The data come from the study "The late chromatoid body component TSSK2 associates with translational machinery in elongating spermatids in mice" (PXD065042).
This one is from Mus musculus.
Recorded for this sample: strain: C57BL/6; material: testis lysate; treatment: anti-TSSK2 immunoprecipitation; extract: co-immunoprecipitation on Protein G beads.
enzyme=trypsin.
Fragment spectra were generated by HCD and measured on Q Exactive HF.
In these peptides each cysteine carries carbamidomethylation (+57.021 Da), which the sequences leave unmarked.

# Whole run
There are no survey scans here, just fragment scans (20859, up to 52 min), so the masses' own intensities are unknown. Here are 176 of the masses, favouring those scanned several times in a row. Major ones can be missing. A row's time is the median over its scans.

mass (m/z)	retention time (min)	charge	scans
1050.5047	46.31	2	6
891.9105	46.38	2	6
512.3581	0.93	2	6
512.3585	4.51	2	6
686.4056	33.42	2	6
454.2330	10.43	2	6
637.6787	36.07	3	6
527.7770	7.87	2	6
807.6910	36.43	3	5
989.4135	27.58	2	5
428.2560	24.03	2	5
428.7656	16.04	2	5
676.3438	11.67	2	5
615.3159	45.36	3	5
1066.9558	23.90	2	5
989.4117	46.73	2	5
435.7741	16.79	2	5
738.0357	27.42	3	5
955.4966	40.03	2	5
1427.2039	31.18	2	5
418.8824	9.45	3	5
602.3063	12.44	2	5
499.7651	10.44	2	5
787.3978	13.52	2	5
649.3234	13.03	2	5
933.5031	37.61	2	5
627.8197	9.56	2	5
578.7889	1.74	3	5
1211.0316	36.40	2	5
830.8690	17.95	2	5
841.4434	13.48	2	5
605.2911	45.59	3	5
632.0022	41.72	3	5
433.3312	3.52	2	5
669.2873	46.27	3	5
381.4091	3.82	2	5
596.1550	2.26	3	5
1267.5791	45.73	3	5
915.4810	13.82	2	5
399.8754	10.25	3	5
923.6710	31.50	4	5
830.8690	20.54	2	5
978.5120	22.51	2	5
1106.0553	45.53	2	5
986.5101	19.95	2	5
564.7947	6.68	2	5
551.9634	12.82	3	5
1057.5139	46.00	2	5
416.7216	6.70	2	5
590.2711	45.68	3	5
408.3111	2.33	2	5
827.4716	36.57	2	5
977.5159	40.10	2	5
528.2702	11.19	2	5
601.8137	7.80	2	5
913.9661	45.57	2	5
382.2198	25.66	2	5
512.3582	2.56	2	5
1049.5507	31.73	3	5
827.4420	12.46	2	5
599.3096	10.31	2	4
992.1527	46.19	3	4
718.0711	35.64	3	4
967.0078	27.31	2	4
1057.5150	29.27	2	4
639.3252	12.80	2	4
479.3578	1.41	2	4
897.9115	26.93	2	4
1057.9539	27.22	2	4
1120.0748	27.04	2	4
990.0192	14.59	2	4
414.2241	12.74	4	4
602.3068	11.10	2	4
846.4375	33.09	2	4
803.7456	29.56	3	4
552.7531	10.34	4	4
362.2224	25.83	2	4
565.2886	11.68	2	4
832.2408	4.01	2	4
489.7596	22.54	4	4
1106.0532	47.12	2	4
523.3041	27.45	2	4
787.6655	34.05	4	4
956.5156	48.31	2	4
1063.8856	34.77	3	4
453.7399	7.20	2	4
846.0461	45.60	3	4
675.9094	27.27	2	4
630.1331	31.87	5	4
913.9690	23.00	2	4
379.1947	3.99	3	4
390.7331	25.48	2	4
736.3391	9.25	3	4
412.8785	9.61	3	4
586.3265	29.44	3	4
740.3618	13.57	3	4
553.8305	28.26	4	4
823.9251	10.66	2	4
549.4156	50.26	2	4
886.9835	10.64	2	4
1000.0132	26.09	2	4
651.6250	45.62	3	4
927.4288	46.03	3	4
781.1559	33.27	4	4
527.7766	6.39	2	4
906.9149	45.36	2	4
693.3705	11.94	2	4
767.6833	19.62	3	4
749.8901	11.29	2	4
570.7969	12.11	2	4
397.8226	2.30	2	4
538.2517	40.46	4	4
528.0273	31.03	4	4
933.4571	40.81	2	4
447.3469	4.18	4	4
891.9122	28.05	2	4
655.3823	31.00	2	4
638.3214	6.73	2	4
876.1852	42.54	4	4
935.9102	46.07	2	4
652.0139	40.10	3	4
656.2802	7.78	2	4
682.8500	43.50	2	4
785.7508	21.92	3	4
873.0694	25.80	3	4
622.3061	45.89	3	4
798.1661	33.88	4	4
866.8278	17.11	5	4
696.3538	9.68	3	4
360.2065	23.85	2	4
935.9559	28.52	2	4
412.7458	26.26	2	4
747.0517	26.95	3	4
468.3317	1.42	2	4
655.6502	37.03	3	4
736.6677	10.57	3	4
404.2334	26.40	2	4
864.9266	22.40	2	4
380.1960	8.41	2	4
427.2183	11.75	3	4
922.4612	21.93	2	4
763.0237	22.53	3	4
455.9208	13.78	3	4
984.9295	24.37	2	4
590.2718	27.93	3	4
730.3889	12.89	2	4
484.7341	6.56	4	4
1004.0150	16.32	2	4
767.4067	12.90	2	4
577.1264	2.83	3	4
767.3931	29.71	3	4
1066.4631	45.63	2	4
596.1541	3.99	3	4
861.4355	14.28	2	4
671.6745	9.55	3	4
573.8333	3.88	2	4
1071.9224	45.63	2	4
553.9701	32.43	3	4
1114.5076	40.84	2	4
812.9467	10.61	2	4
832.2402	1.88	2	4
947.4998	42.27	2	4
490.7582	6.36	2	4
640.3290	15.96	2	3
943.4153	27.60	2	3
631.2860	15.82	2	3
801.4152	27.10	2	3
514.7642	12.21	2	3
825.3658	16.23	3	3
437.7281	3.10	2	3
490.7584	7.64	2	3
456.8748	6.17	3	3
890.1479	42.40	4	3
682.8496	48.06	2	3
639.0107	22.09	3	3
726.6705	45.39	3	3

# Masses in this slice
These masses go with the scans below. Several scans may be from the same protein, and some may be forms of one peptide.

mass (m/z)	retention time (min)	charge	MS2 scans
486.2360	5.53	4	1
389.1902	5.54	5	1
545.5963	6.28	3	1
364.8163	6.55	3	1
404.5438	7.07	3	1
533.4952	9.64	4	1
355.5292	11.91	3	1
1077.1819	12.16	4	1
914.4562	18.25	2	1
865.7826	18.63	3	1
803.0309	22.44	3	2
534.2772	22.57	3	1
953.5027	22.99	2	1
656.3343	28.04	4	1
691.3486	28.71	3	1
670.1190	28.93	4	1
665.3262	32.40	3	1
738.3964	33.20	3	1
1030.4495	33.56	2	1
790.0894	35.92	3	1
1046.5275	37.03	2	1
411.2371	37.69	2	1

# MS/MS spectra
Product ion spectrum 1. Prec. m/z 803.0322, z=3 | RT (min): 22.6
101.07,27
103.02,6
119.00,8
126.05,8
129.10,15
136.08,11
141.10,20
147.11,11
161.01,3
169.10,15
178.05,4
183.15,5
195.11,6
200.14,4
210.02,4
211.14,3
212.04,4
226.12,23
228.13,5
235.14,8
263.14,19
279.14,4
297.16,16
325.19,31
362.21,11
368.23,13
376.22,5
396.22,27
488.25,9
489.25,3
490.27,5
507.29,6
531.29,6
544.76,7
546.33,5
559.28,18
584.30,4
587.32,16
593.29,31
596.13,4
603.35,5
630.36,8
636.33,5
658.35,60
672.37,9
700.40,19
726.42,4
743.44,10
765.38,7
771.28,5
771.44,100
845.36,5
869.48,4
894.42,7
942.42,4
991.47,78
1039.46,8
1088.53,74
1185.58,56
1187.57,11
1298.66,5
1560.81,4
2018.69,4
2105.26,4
Top candidate: unidentified

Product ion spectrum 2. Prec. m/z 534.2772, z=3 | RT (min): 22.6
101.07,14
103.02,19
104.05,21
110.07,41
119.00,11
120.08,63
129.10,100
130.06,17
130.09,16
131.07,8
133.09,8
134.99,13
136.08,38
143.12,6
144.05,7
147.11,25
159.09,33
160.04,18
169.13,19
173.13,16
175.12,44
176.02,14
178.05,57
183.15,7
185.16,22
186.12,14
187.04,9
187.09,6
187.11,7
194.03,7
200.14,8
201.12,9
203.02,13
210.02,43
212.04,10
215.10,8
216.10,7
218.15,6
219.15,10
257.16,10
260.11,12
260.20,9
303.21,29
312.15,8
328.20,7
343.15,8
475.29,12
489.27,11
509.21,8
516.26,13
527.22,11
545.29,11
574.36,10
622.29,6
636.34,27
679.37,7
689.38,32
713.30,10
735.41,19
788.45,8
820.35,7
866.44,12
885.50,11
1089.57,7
Top candidate: GKTDYGLMVFADKR
Conf.: 99%
Source protein: General transcription and DNA repair factor IIH helicase subunit XPD (Ercc2, O08811)
Peak labels:
ion	m/z
y1	175.12
y2	303.21
y4	489.27
y5	636.34
y6	735.41
y7	866.44
b2	186.12
b6	622.29
imm. M	104.05
imm. F	120.08
imm. Y	136.08

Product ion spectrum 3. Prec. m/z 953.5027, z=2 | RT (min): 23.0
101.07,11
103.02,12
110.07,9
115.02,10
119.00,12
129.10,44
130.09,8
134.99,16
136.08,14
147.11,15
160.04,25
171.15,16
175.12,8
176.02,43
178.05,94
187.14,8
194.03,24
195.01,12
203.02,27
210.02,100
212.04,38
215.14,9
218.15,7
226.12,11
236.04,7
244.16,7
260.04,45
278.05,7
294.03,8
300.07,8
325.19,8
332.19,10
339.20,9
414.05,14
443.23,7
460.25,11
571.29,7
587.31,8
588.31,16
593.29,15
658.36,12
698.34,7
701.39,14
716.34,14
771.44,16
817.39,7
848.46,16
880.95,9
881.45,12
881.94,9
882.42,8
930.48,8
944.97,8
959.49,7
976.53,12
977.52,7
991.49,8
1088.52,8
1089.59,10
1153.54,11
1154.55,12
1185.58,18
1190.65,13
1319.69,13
Top candidate: LTEDKETLQFLQQNAK
Conf.: 99%
Source protein: Gamma-tubulin complex component 2 (Tubgcp2, Q921G8)
Peak labels:
ion	m/z
y1	147.11
y2	218.15
y3	332.19
y4	460.25
y5	588.31
y6	701.39
y7	848.46
y8	976.53
y9	1089.59
y10	1190.65
y11	1319.69
b2	215.14
b5	587.31
b6	716.34
b7	817.39
b8	930.48
y1-H2O	129.10
y1-NH3	130.09
y4-NH3	443.23
y5-NH3	571.29
y8-NH3	959.49
b6-H2O	698.34
a2	187.14
prec-NH3^2+	944.97
imm. Q	101.07

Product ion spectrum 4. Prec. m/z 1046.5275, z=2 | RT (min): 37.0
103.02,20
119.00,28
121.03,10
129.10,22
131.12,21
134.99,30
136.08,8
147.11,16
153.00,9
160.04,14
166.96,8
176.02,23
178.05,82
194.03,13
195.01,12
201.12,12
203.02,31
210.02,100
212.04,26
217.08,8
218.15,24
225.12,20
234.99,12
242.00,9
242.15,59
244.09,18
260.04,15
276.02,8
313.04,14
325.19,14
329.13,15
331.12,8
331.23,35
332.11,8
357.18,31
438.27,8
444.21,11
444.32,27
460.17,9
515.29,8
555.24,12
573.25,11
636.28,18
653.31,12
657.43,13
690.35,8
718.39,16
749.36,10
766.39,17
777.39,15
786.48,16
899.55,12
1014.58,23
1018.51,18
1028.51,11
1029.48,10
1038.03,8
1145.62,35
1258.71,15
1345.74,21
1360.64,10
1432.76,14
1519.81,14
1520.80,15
Top candidate: IQDSESSSLMDIENVILAK
Conf.: 99%
Source protein: Dynein axonemal intermediate chain 4 (Dnai4, E9PYY5)
Peak labels:
ion	m/z
y1	147.11
y2	218.15
y3	331.23
y4	444.32
y6	657.43
y7	786.48
y8	899.55
y9	1014.58
y10	1145.62
y11	1258.71
y12	1345.74
y13	1432.76
y14	1519.81
b2	242.15
b3	357.18
b4	444.21
b5	573.25
y1-H2O	129.10
y2-NH3	201.12
b2-NH3	225.12
b5-H2O	555.24
internal-QDS	331.12
internal-DSE	332.11
internal-QDSE	460.17

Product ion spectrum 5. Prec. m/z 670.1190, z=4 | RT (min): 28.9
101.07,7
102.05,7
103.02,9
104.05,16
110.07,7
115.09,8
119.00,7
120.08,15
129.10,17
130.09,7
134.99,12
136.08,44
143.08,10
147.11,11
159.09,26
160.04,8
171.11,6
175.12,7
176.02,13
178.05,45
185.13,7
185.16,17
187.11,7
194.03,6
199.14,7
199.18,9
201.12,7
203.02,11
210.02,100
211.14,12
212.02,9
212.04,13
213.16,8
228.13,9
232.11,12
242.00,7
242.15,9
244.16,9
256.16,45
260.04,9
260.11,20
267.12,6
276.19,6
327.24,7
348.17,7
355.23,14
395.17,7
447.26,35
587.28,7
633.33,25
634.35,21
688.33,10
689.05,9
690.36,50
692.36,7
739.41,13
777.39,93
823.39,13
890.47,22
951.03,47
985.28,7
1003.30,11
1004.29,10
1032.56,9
Top candidate: AALVAGMYPNLVHVDRENVILTGPK
Conf.: 90%
Source protein: 3'-5' RNA helicase YTHDC2 (Ythdc2, B2RR83)
Peak labels:
ion	m/z
y1	147.11
y2	244.16
y13^2+	739.41
y17^2+	951.03
y17^3+	634.35
y18^2+	1032.56
b2	143.08
b3	256.16
b4	355.23
b8	777.39
y1-H2O	129.10
y1-NH3	130.09
a2	115.09
a4	327.24
internal-VAG	228.13
internal-AGM	260.11
imm. E	102.05
imm. M	104.05
imm. H	110.07
imm. Y	136.08

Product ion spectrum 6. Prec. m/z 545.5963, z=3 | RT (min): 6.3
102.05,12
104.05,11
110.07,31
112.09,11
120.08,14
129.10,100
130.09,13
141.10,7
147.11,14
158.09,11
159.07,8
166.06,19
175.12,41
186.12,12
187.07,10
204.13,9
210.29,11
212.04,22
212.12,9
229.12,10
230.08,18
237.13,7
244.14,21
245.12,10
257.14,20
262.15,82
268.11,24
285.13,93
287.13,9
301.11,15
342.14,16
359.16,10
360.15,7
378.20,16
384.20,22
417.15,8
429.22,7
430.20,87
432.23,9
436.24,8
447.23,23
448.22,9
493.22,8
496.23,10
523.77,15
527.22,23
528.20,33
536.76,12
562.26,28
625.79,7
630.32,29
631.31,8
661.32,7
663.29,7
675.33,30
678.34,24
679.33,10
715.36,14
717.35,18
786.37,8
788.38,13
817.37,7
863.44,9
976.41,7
Top candidate: FHVEEEGKGKDSSGK with an M+1 precursor
Conf.: 90%
Source protein: Phosphoglycerate kinase 2 (Pgk2, P09041)
Peak labels:
ion	m/z
y1	147.11
y2	204.13
y4	378.20
y5	493.22
y7	678.34
y9^2+	432.23
y12^2+	625.79
y13^2+	675.33
b2	285.13
b3	384.20
y1-H2O	129.10
y1-NH3	130.09
y2-H2O	186.12
y7-NH3	661.32
a2	257.14
imm. E	102.05
imm. H	110.07
imm. F	120.08

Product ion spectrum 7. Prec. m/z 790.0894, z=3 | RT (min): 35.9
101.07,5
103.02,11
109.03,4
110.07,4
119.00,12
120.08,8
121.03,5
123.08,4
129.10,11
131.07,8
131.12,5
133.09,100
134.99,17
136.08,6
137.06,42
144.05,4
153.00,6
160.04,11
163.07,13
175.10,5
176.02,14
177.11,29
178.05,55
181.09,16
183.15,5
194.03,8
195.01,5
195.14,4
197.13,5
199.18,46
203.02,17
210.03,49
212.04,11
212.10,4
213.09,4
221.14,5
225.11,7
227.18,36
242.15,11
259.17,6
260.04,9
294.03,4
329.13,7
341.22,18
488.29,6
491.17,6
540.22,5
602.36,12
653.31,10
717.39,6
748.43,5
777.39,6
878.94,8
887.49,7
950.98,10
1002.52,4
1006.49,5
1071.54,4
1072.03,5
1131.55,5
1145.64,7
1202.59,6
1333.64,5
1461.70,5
Top candidate: IILQGSPVVQMAEDAVDGERLK
Conf.: 99%
Source protein: Complement C3 (C3, P01027)
Peak labels:
ion	m/z
y5	602.36
y6	717.39
y8	887.49
y9	1002.52
y10	1131.55
y11	1202.59
y12	1333.64
y13	1461.70
y16^2+	878.94
y18^2+	950.98
y20^2+	1071.54
b2	227.18
y1-H2O	129.10
y19-NH3^2+	1006.49
a2	199.18
imm. Q	101.07

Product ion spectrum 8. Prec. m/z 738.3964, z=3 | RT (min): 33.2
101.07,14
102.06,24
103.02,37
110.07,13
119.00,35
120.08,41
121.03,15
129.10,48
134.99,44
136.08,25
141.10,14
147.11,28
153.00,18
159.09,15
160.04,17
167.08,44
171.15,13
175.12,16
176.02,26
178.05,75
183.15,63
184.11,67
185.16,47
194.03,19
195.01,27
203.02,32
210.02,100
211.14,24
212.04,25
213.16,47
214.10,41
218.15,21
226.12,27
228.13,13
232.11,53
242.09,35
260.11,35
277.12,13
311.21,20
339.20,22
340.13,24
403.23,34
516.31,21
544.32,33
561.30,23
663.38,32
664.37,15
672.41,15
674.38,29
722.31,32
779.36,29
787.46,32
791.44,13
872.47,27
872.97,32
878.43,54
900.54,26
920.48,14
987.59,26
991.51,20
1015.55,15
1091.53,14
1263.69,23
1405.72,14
Top candidate: QMPLPAGIYNLDDLKALGQR
Conf.: 90%
Source protein: General transcription and DNA repair factor IIH helicase subunit XPD (Ercc2, O08811)
Peak labels:
ion	m/z
y1	175.12
y5	544.32
y6	672.41
y8	900.54
y9	1015.55
y12	1405.72
y16^2+	872.47
b2	260.11
b2-H2O	242.09
b3-NH3	340.13
a1	101.07
a2	232.11
imm. Y	136.08
y16^2+ 13C	872.97
Probably co-isolated: LGEHNIDVLEGNEQFINAAK (3+), giving y1 147.11, y2 218.15, y4 403.23, y5 516.31, y6 663.38, y7 791.44, b8 878.43, y8 920.48, b9 991.51

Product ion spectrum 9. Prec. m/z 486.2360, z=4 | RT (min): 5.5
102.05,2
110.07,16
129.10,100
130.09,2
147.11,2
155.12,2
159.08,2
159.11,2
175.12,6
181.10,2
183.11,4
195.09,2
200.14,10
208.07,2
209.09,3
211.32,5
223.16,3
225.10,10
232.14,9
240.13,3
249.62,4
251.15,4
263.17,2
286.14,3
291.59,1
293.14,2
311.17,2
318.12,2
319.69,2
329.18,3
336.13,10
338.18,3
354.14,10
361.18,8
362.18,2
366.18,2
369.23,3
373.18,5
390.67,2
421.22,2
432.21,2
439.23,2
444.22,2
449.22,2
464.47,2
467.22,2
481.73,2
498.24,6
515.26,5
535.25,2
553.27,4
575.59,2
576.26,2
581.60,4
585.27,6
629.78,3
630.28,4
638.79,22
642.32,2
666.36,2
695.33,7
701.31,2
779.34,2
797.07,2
Top candidate: AKESHLPERDGHSHEGR
Conf.: 99%
Source protein: Autism susceptibility gene 2 protein homolog (Auts2, A0A087WPF7)
Peak labels:
ion	m/z
y1	175.12
y2	232.14
y3	361.18
y3^2+	181.10
y4	498.24
y4^2+	249.62
y5	585.27
y5^2+	293.14
y7	779.34
y11^2+	638.79
y12^2+	695.33
y15^3+	581.60
b2	200.14
b3	329.18
b5	553.27
b6	666.36
y11-H2O^2+	629.78
y11-NH3^2+	630.28
b2-NH3	183.11
b3-H2O	311.17
b5-H2O	535.25
prec-H2O^4+	481.73
internal-ESH-H2O	336.13
internal-SHL	338.18
internal-ESH	354.14
internal-ESHL	467.22
imm. E	102.05
imm. H	110.07

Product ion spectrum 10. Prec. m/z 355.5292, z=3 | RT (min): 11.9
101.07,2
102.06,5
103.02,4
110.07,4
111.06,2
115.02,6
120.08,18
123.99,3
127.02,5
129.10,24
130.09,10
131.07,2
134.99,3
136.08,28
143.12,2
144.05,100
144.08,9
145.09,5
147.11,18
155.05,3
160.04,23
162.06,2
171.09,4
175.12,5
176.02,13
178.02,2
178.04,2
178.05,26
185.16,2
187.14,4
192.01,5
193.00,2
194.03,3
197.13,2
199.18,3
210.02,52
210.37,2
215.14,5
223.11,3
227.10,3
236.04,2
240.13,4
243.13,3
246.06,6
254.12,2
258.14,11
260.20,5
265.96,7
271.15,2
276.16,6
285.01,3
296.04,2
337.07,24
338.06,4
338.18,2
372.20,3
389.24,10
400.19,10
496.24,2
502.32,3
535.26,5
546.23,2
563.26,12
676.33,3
Top candidate: NREYLIEK
Conf.: 99%
Source protein: STE20/SPS1-related proline-alanine-rich protein kinase (Stk39, Q9Z1W9)
Peak labels:
ion	m/z
y1	147.11
y2	276.16
y3	389.24
y4	502.32
b2	271.15
b3	400.19
b4	563.26
b5	676.33
y1-H2O	129.10
y1-NH3	130.09
y2-H2O	258.14
b2-NH3	254.12
b4-NH3	546.23
a3	372.20
a4	535.26
imm. E	102.06
imm. Y	136.08

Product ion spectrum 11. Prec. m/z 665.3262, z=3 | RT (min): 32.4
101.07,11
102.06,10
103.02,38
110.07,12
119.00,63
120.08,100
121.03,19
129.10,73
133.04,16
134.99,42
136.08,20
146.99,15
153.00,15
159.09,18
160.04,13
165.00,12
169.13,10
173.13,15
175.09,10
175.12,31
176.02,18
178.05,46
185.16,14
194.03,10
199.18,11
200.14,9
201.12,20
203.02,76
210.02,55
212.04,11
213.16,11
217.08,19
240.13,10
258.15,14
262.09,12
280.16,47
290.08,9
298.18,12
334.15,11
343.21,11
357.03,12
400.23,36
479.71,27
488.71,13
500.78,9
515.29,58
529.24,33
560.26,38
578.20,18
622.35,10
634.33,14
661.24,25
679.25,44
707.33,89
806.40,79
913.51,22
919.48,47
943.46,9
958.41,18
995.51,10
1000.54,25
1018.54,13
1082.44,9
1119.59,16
Top candidate: CCSAVTPVTVLVFCGPAR
Conf.: 99%
Source protein: 3'-5' RNA helicase YTHDC2 (Ythdc2, B2RR83)
Peak labels:
ion	m/z
y1	175.12
y3	343.21
y4	400.23
y5	560.26
y6	707.33
y7	806.40
y8	919.48
y9	1018.54
y10	1119.59
b5	578.20
b6	679.25
b6-H2O	661.24
b9-H2O	958.41
a1	133.04
internal-VTP-H2O	280.16
internal-VTP	298.18
imm. F	120.08

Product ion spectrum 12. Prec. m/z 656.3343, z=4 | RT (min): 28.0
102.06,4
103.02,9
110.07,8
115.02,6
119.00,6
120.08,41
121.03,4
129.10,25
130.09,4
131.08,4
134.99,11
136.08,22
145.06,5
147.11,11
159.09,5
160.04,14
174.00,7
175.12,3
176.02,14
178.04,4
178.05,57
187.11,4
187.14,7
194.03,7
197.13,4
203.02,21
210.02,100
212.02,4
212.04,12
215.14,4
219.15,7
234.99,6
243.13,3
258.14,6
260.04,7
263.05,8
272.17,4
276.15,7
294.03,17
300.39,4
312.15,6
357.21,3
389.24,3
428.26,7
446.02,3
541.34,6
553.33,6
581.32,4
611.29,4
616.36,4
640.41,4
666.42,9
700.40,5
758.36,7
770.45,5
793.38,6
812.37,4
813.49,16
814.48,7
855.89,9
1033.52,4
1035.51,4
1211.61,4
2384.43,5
Top candidate: IKDPVLFVSGSADEMCEKNLLEK
Conf.: 99%
Source protein: Testis-expressed protein 30 (Tex30, Q3TUU5)
Peak labels:
ion	m/z
y1	147.11
y2	276.15
y3	389.24
y5	616.36
y8	1033.52
y14^2+	812.37
y15^2+	855.89
y18^2+	1035.51
b3	357.21
b5	553.33
b6	666.42
b7	813.49
y1-H2O	129.10
y1-NH3	130.09
y2-H2O	258.14
internal-DPV	312.15
imm. E	102.06
imm. F	120.08

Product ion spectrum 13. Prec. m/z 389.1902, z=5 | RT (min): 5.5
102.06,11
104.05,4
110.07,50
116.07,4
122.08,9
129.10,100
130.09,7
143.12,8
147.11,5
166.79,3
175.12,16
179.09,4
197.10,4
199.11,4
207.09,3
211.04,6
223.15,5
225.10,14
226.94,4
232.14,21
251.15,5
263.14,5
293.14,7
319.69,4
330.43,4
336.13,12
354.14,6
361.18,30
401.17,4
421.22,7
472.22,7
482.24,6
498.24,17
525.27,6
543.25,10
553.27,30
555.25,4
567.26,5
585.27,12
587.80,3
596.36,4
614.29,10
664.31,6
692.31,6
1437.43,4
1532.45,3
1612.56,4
The same neutral mass as scan 9, in a different charge state and at about the same time. Recurring here: scan 9's b5, y1, y2, y3, y4, y5 and y5^2+.
Top candidate: AKESHLPERDGHSHEGR
Conf.: 90%
Source protein: Autism susceptibility gene 2 protein homolog (Auts2, A0A087WPF7)
Peak labels:
ion	m/z
y1	175.12
y2	232.14
y3	361.18
y4	498.24
y5	585.27
y5^2+	293.14
b5	553.27
b13^3+	482.24
y5-H2O	567.26
a5	525.27
internal-ESH-H2O	336.13
internal-ESH	354.14
internal-ERD	401.17
internal-PERDG	555.25
internal-PERDGH	692.31
imm. E	102.06
imm. H	110.07

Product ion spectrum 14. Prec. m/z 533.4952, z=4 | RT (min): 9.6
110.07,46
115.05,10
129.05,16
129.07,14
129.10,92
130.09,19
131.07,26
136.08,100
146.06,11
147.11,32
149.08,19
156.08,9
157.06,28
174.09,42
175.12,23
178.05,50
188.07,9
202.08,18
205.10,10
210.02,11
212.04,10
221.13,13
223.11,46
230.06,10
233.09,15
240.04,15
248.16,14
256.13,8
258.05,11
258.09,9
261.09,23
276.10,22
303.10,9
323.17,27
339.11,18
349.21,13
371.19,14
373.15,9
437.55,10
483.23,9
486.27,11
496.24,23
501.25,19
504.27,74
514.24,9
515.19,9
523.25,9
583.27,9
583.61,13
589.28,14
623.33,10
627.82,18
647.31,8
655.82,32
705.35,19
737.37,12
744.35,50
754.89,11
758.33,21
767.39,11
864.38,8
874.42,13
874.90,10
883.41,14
Top candidate: not identified

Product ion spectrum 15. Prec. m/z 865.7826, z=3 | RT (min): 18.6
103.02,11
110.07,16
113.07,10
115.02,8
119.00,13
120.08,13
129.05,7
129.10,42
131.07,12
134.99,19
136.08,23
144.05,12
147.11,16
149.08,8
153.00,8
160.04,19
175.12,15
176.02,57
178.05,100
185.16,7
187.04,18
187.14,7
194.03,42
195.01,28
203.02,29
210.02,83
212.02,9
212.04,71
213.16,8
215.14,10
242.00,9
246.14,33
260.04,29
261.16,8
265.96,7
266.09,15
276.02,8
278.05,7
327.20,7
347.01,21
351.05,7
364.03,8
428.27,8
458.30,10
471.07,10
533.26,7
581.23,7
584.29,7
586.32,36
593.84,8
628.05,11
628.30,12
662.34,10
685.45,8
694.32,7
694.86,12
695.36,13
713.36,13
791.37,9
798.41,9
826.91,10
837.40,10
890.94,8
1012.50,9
Top candidate: LTLDQGSVQGPPTETERIEDRPR with an M+1 precursor
Conf.: 80%
Alternatives: something else - 20%
Source protein: Gamma-tubulin complex component 2 (Tubgcp2, Q921G8), if the peptide is right
Peak labels:
ion	m/z
y1	175.12
y3	428.27
y9^2+	586.32
y13^2+	798.41
y14^2+	826.91
y15^2+	890.94
y18^2+	1012.50
b2	215.14
a2	187.14

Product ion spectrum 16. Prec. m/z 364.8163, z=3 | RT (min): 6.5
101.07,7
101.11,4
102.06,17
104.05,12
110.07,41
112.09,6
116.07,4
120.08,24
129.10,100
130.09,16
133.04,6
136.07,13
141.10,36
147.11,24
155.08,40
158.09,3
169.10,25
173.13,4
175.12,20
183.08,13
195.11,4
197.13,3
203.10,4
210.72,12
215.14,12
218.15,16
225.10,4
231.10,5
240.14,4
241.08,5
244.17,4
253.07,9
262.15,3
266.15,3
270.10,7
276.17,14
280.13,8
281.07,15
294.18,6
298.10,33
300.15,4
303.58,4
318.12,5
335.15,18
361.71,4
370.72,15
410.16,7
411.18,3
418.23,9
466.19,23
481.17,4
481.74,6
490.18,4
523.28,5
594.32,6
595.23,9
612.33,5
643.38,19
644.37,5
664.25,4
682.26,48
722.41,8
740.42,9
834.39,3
Top candidate: LCHSEMCR
Conf.: 99%
Source protein: Complement C3 (C3, P01027)
Peak labels:
ion	m/z
y1	175.12
y2	335.15
y3	466.19
y4	595.23
y5	682.26
y6^2+	410.16
y7^2+	490.18
b3	411.18
y1-NH3	158.09
y2-NH3	318.12
y5-H2O	664.25
y7-H2O^2+	481.17
imm. E	102.06
imm. M	104.05
imm. H	110.07
imm. R-NH3	112.09
imm. C(cam)	133.04

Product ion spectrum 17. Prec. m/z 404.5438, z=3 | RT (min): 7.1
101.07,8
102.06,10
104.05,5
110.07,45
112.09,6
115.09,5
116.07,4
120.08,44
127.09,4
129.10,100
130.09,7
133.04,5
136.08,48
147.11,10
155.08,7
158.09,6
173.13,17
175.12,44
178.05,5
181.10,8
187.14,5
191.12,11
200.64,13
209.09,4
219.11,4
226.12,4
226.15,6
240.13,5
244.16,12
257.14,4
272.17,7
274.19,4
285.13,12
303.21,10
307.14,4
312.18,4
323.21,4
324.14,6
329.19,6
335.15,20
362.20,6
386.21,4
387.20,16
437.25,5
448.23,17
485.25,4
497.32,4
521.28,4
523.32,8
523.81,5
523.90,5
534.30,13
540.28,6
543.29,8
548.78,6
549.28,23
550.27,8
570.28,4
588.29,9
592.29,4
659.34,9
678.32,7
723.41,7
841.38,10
Top candidate: NKKYETLCR
Conf.: 99%
Source protein: Dynein axonemal intermediate chain 4 (Dnai4, E9PYY5)
Peak labels:
ion	m/z
y1	175.12
y2	335.15
y3	448.23
y4	549.28
y5	678.32
y6	841.38
b4	534.30
y1-NH3	158.09
b2-NH3	226.12
imm. E	102.06
imm. R-NH3	112.09
imm. C(cam)	133.04
imm. Y	136.08

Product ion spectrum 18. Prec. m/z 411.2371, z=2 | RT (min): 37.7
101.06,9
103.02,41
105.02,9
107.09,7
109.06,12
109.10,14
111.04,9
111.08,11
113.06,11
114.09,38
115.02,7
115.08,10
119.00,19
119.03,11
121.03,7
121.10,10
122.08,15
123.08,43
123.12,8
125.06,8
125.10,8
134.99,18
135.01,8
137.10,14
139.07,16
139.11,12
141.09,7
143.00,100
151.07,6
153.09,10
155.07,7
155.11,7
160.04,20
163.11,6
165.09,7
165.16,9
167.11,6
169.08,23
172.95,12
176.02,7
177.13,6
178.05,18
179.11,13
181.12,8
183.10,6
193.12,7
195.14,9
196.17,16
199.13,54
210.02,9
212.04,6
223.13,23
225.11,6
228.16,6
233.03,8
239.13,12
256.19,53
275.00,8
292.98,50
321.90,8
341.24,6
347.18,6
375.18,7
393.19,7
Top candidate: no peptide assigned

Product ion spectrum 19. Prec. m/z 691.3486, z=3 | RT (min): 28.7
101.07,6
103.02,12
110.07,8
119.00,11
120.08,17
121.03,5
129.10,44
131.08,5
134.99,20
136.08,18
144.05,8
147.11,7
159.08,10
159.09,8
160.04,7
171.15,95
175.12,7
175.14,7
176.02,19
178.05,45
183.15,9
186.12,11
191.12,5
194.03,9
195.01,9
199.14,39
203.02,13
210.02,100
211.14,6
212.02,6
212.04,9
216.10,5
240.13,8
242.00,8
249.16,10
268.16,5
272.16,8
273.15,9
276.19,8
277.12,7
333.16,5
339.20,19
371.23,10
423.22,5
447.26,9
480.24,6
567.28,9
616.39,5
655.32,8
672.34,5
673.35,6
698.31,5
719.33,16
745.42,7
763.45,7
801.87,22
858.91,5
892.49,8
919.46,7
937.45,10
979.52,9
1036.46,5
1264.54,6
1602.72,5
Top candidate: none found

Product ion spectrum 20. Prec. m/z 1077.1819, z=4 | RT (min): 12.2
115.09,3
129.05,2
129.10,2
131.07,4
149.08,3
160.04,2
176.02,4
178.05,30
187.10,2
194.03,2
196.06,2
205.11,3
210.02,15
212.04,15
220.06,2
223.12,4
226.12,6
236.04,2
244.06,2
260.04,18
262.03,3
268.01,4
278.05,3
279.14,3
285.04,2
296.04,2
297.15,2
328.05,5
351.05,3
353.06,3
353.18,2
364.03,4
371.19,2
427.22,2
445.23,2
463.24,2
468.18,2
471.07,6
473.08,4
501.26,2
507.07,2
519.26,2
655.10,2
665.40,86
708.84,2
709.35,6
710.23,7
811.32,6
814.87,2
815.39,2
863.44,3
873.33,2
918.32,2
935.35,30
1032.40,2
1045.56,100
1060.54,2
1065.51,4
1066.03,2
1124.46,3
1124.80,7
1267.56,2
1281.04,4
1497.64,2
Top candidate: KCTCCPQPPPCCAQPTCCSSENKTESDSDTSGQTLEK
Conf.: 60%
Alternatives: something else - 40%
Source protein: Sperm mitochondrial-associated cysteine-rich protein (Smcp, P15265), if the peptide is right
Peak labels:
ion	m/z
y8	863.44
y10	1065.51
y12	1267.56
y14	1497.64
y23^2+	1281.04
y30^3+	1124.46
b5	710.23
b7	935.35
b7^2+	468.18
b8	1032.40
b14^2+	873.33
y1-H2O	129.10
b7-NH3	918.32
y30^3+ 13C	1124.80

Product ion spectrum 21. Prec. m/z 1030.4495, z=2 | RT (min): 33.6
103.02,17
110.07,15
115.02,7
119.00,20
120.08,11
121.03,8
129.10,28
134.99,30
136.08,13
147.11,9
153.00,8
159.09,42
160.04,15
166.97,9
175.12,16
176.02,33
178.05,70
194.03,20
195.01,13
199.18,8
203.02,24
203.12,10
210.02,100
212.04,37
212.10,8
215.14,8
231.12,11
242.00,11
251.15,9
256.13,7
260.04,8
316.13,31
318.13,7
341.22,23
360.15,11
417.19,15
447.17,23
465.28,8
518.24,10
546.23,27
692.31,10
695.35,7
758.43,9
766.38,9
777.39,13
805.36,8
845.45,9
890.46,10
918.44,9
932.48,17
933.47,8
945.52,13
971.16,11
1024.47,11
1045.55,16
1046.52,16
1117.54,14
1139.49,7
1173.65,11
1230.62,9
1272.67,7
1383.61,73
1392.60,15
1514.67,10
Top candidate: VMWEMPFDEEASAQSFR
Conf.: 99%
Source protein: Zinc finger B-box domain-containing protein 1 (Zbbx, Q0P5X5)
Peak labels:
ion	m/z
y1	175.12
y6	695.35
y7	766.38
y9	1024.47
y10	1139.49
y12	1383.61
y12^2+	692.31
y13	1514.67
b2	231.12
b3	417.19
b4	546.23
a2	203.12
a4	518.24
internal-PFD	360.15
internal-MWE	447.17
imm. F	120.08
imm. W	159.09

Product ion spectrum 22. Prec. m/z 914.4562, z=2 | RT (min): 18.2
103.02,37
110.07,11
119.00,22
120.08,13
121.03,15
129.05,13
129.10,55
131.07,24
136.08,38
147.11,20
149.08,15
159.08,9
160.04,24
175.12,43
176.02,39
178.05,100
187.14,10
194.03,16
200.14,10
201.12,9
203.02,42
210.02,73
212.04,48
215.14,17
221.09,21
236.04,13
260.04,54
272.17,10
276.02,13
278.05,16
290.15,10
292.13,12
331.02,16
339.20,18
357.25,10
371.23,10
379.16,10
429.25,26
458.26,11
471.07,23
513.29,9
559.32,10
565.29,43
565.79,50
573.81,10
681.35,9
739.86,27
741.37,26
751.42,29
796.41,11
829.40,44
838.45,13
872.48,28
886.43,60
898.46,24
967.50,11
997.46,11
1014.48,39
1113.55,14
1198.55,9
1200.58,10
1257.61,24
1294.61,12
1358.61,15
Top candidate: LTLDQGSVQGPPTETER
Conf.: 99%
Source protein: Gamma-tubulin complex component 2 (Tubgcp2, Q921G8)
Peak labels:
ion	m/z
y1	175.12
y7	829.40
y8	886.43
y9	1014.48
y10	1113.55
y11	1200.58
y12	1257.61
b2	215.14
y9-NH3	997.46
a2	187.14

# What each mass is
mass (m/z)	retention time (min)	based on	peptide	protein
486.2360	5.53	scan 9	AKESHLPERDGHSHEGR	Auts2
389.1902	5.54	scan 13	AKESHLPERDGHSHEGR	Auts2
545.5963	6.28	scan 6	FHVEEEGKGKDSSGK with an M+1 precursor	Pgk2
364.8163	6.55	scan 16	LCHSEMCR	C3
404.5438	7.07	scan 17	NKKYETLCR	Dnai4
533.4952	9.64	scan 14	unknown	-
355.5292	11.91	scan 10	NREYLIEK	Stk39
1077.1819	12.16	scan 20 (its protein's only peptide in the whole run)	KCTCCPQPPPCCAQPTCCSSENKTESDSDTSGQTLEK (uncertain)	Smcp, if the peptide is right (rests on one peptide)
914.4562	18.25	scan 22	LTLDQGSVQGPPTETER	Tubgcp2
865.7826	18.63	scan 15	LTLDQGSVQGPPTETERIEDRPR with an M+1 precursor (uncertain)	Tubgcp2, if the peptide is right
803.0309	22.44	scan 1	unknown	-
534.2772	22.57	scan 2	GKTDYGLMVFADKR	Ercc2
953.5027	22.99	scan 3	LTEDKETLQFLQQNAK	Tubgcp2
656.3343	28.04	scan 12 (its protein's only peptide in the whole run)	IKDPVLFVSGSADEMCEKNLLEK	Tex30 (rests on one peptide)
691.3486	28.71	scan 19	unknown	-
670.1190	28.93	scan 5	AALVAGMYPNLVHVDRENVILTGPK	Ythdc2
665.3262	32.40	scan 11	CCSAVTPVTVLVFCGPAR	Ythdc2
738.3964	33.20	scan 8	QMPLPAGIYNLDDLKALGQR	Ercc2
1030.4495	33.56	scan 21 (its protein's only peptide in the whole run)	VMWEMPFDEEASAQSFR	Zbbx (rests on one peptide)
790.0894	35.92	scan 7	IILQGSPVVQMAEDAVDGERLK	C3
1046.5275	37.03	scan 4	IQDSESSSLMDIENVILAK	Dnai4
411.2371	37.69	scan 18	unknown	-

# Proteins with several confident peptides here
- Scans 2 and 8: 2 peptides of General transcription and DNA repair factor IIH helicase subunit XPD (Ercc2, O08811). These scans cover residues 167-186 and 670-683 of its 760 residues.
- Scans 3 and 22: 2 peptides of Gamma-tubulin complex component 2 (Tubgcp2, Q921G8). These scans cover residues 88-103 and 778-794 of its 905 residues. Scan 15 may belong here too.
- Scans 4 and 17: 2 peptides of Dynein axonemal intermediate chain 4 (Dnai4, E9PYY5). These scans cover residues 230-238 and 315-333 of its 807 residues.
- Scans 5 and 11: 2 peptides of 3'-5' RNA helicase YTHDC2 (Ythdc2, B2RR83). These scans cover residues 988-1012 and 1066-1083 of its 1445 residues.
- Scans 7 and 16: 2 peptides of Complement C3 (C3, P01027). These scans cover residues 980-1001 and 1505-1512 of its 1663 residues.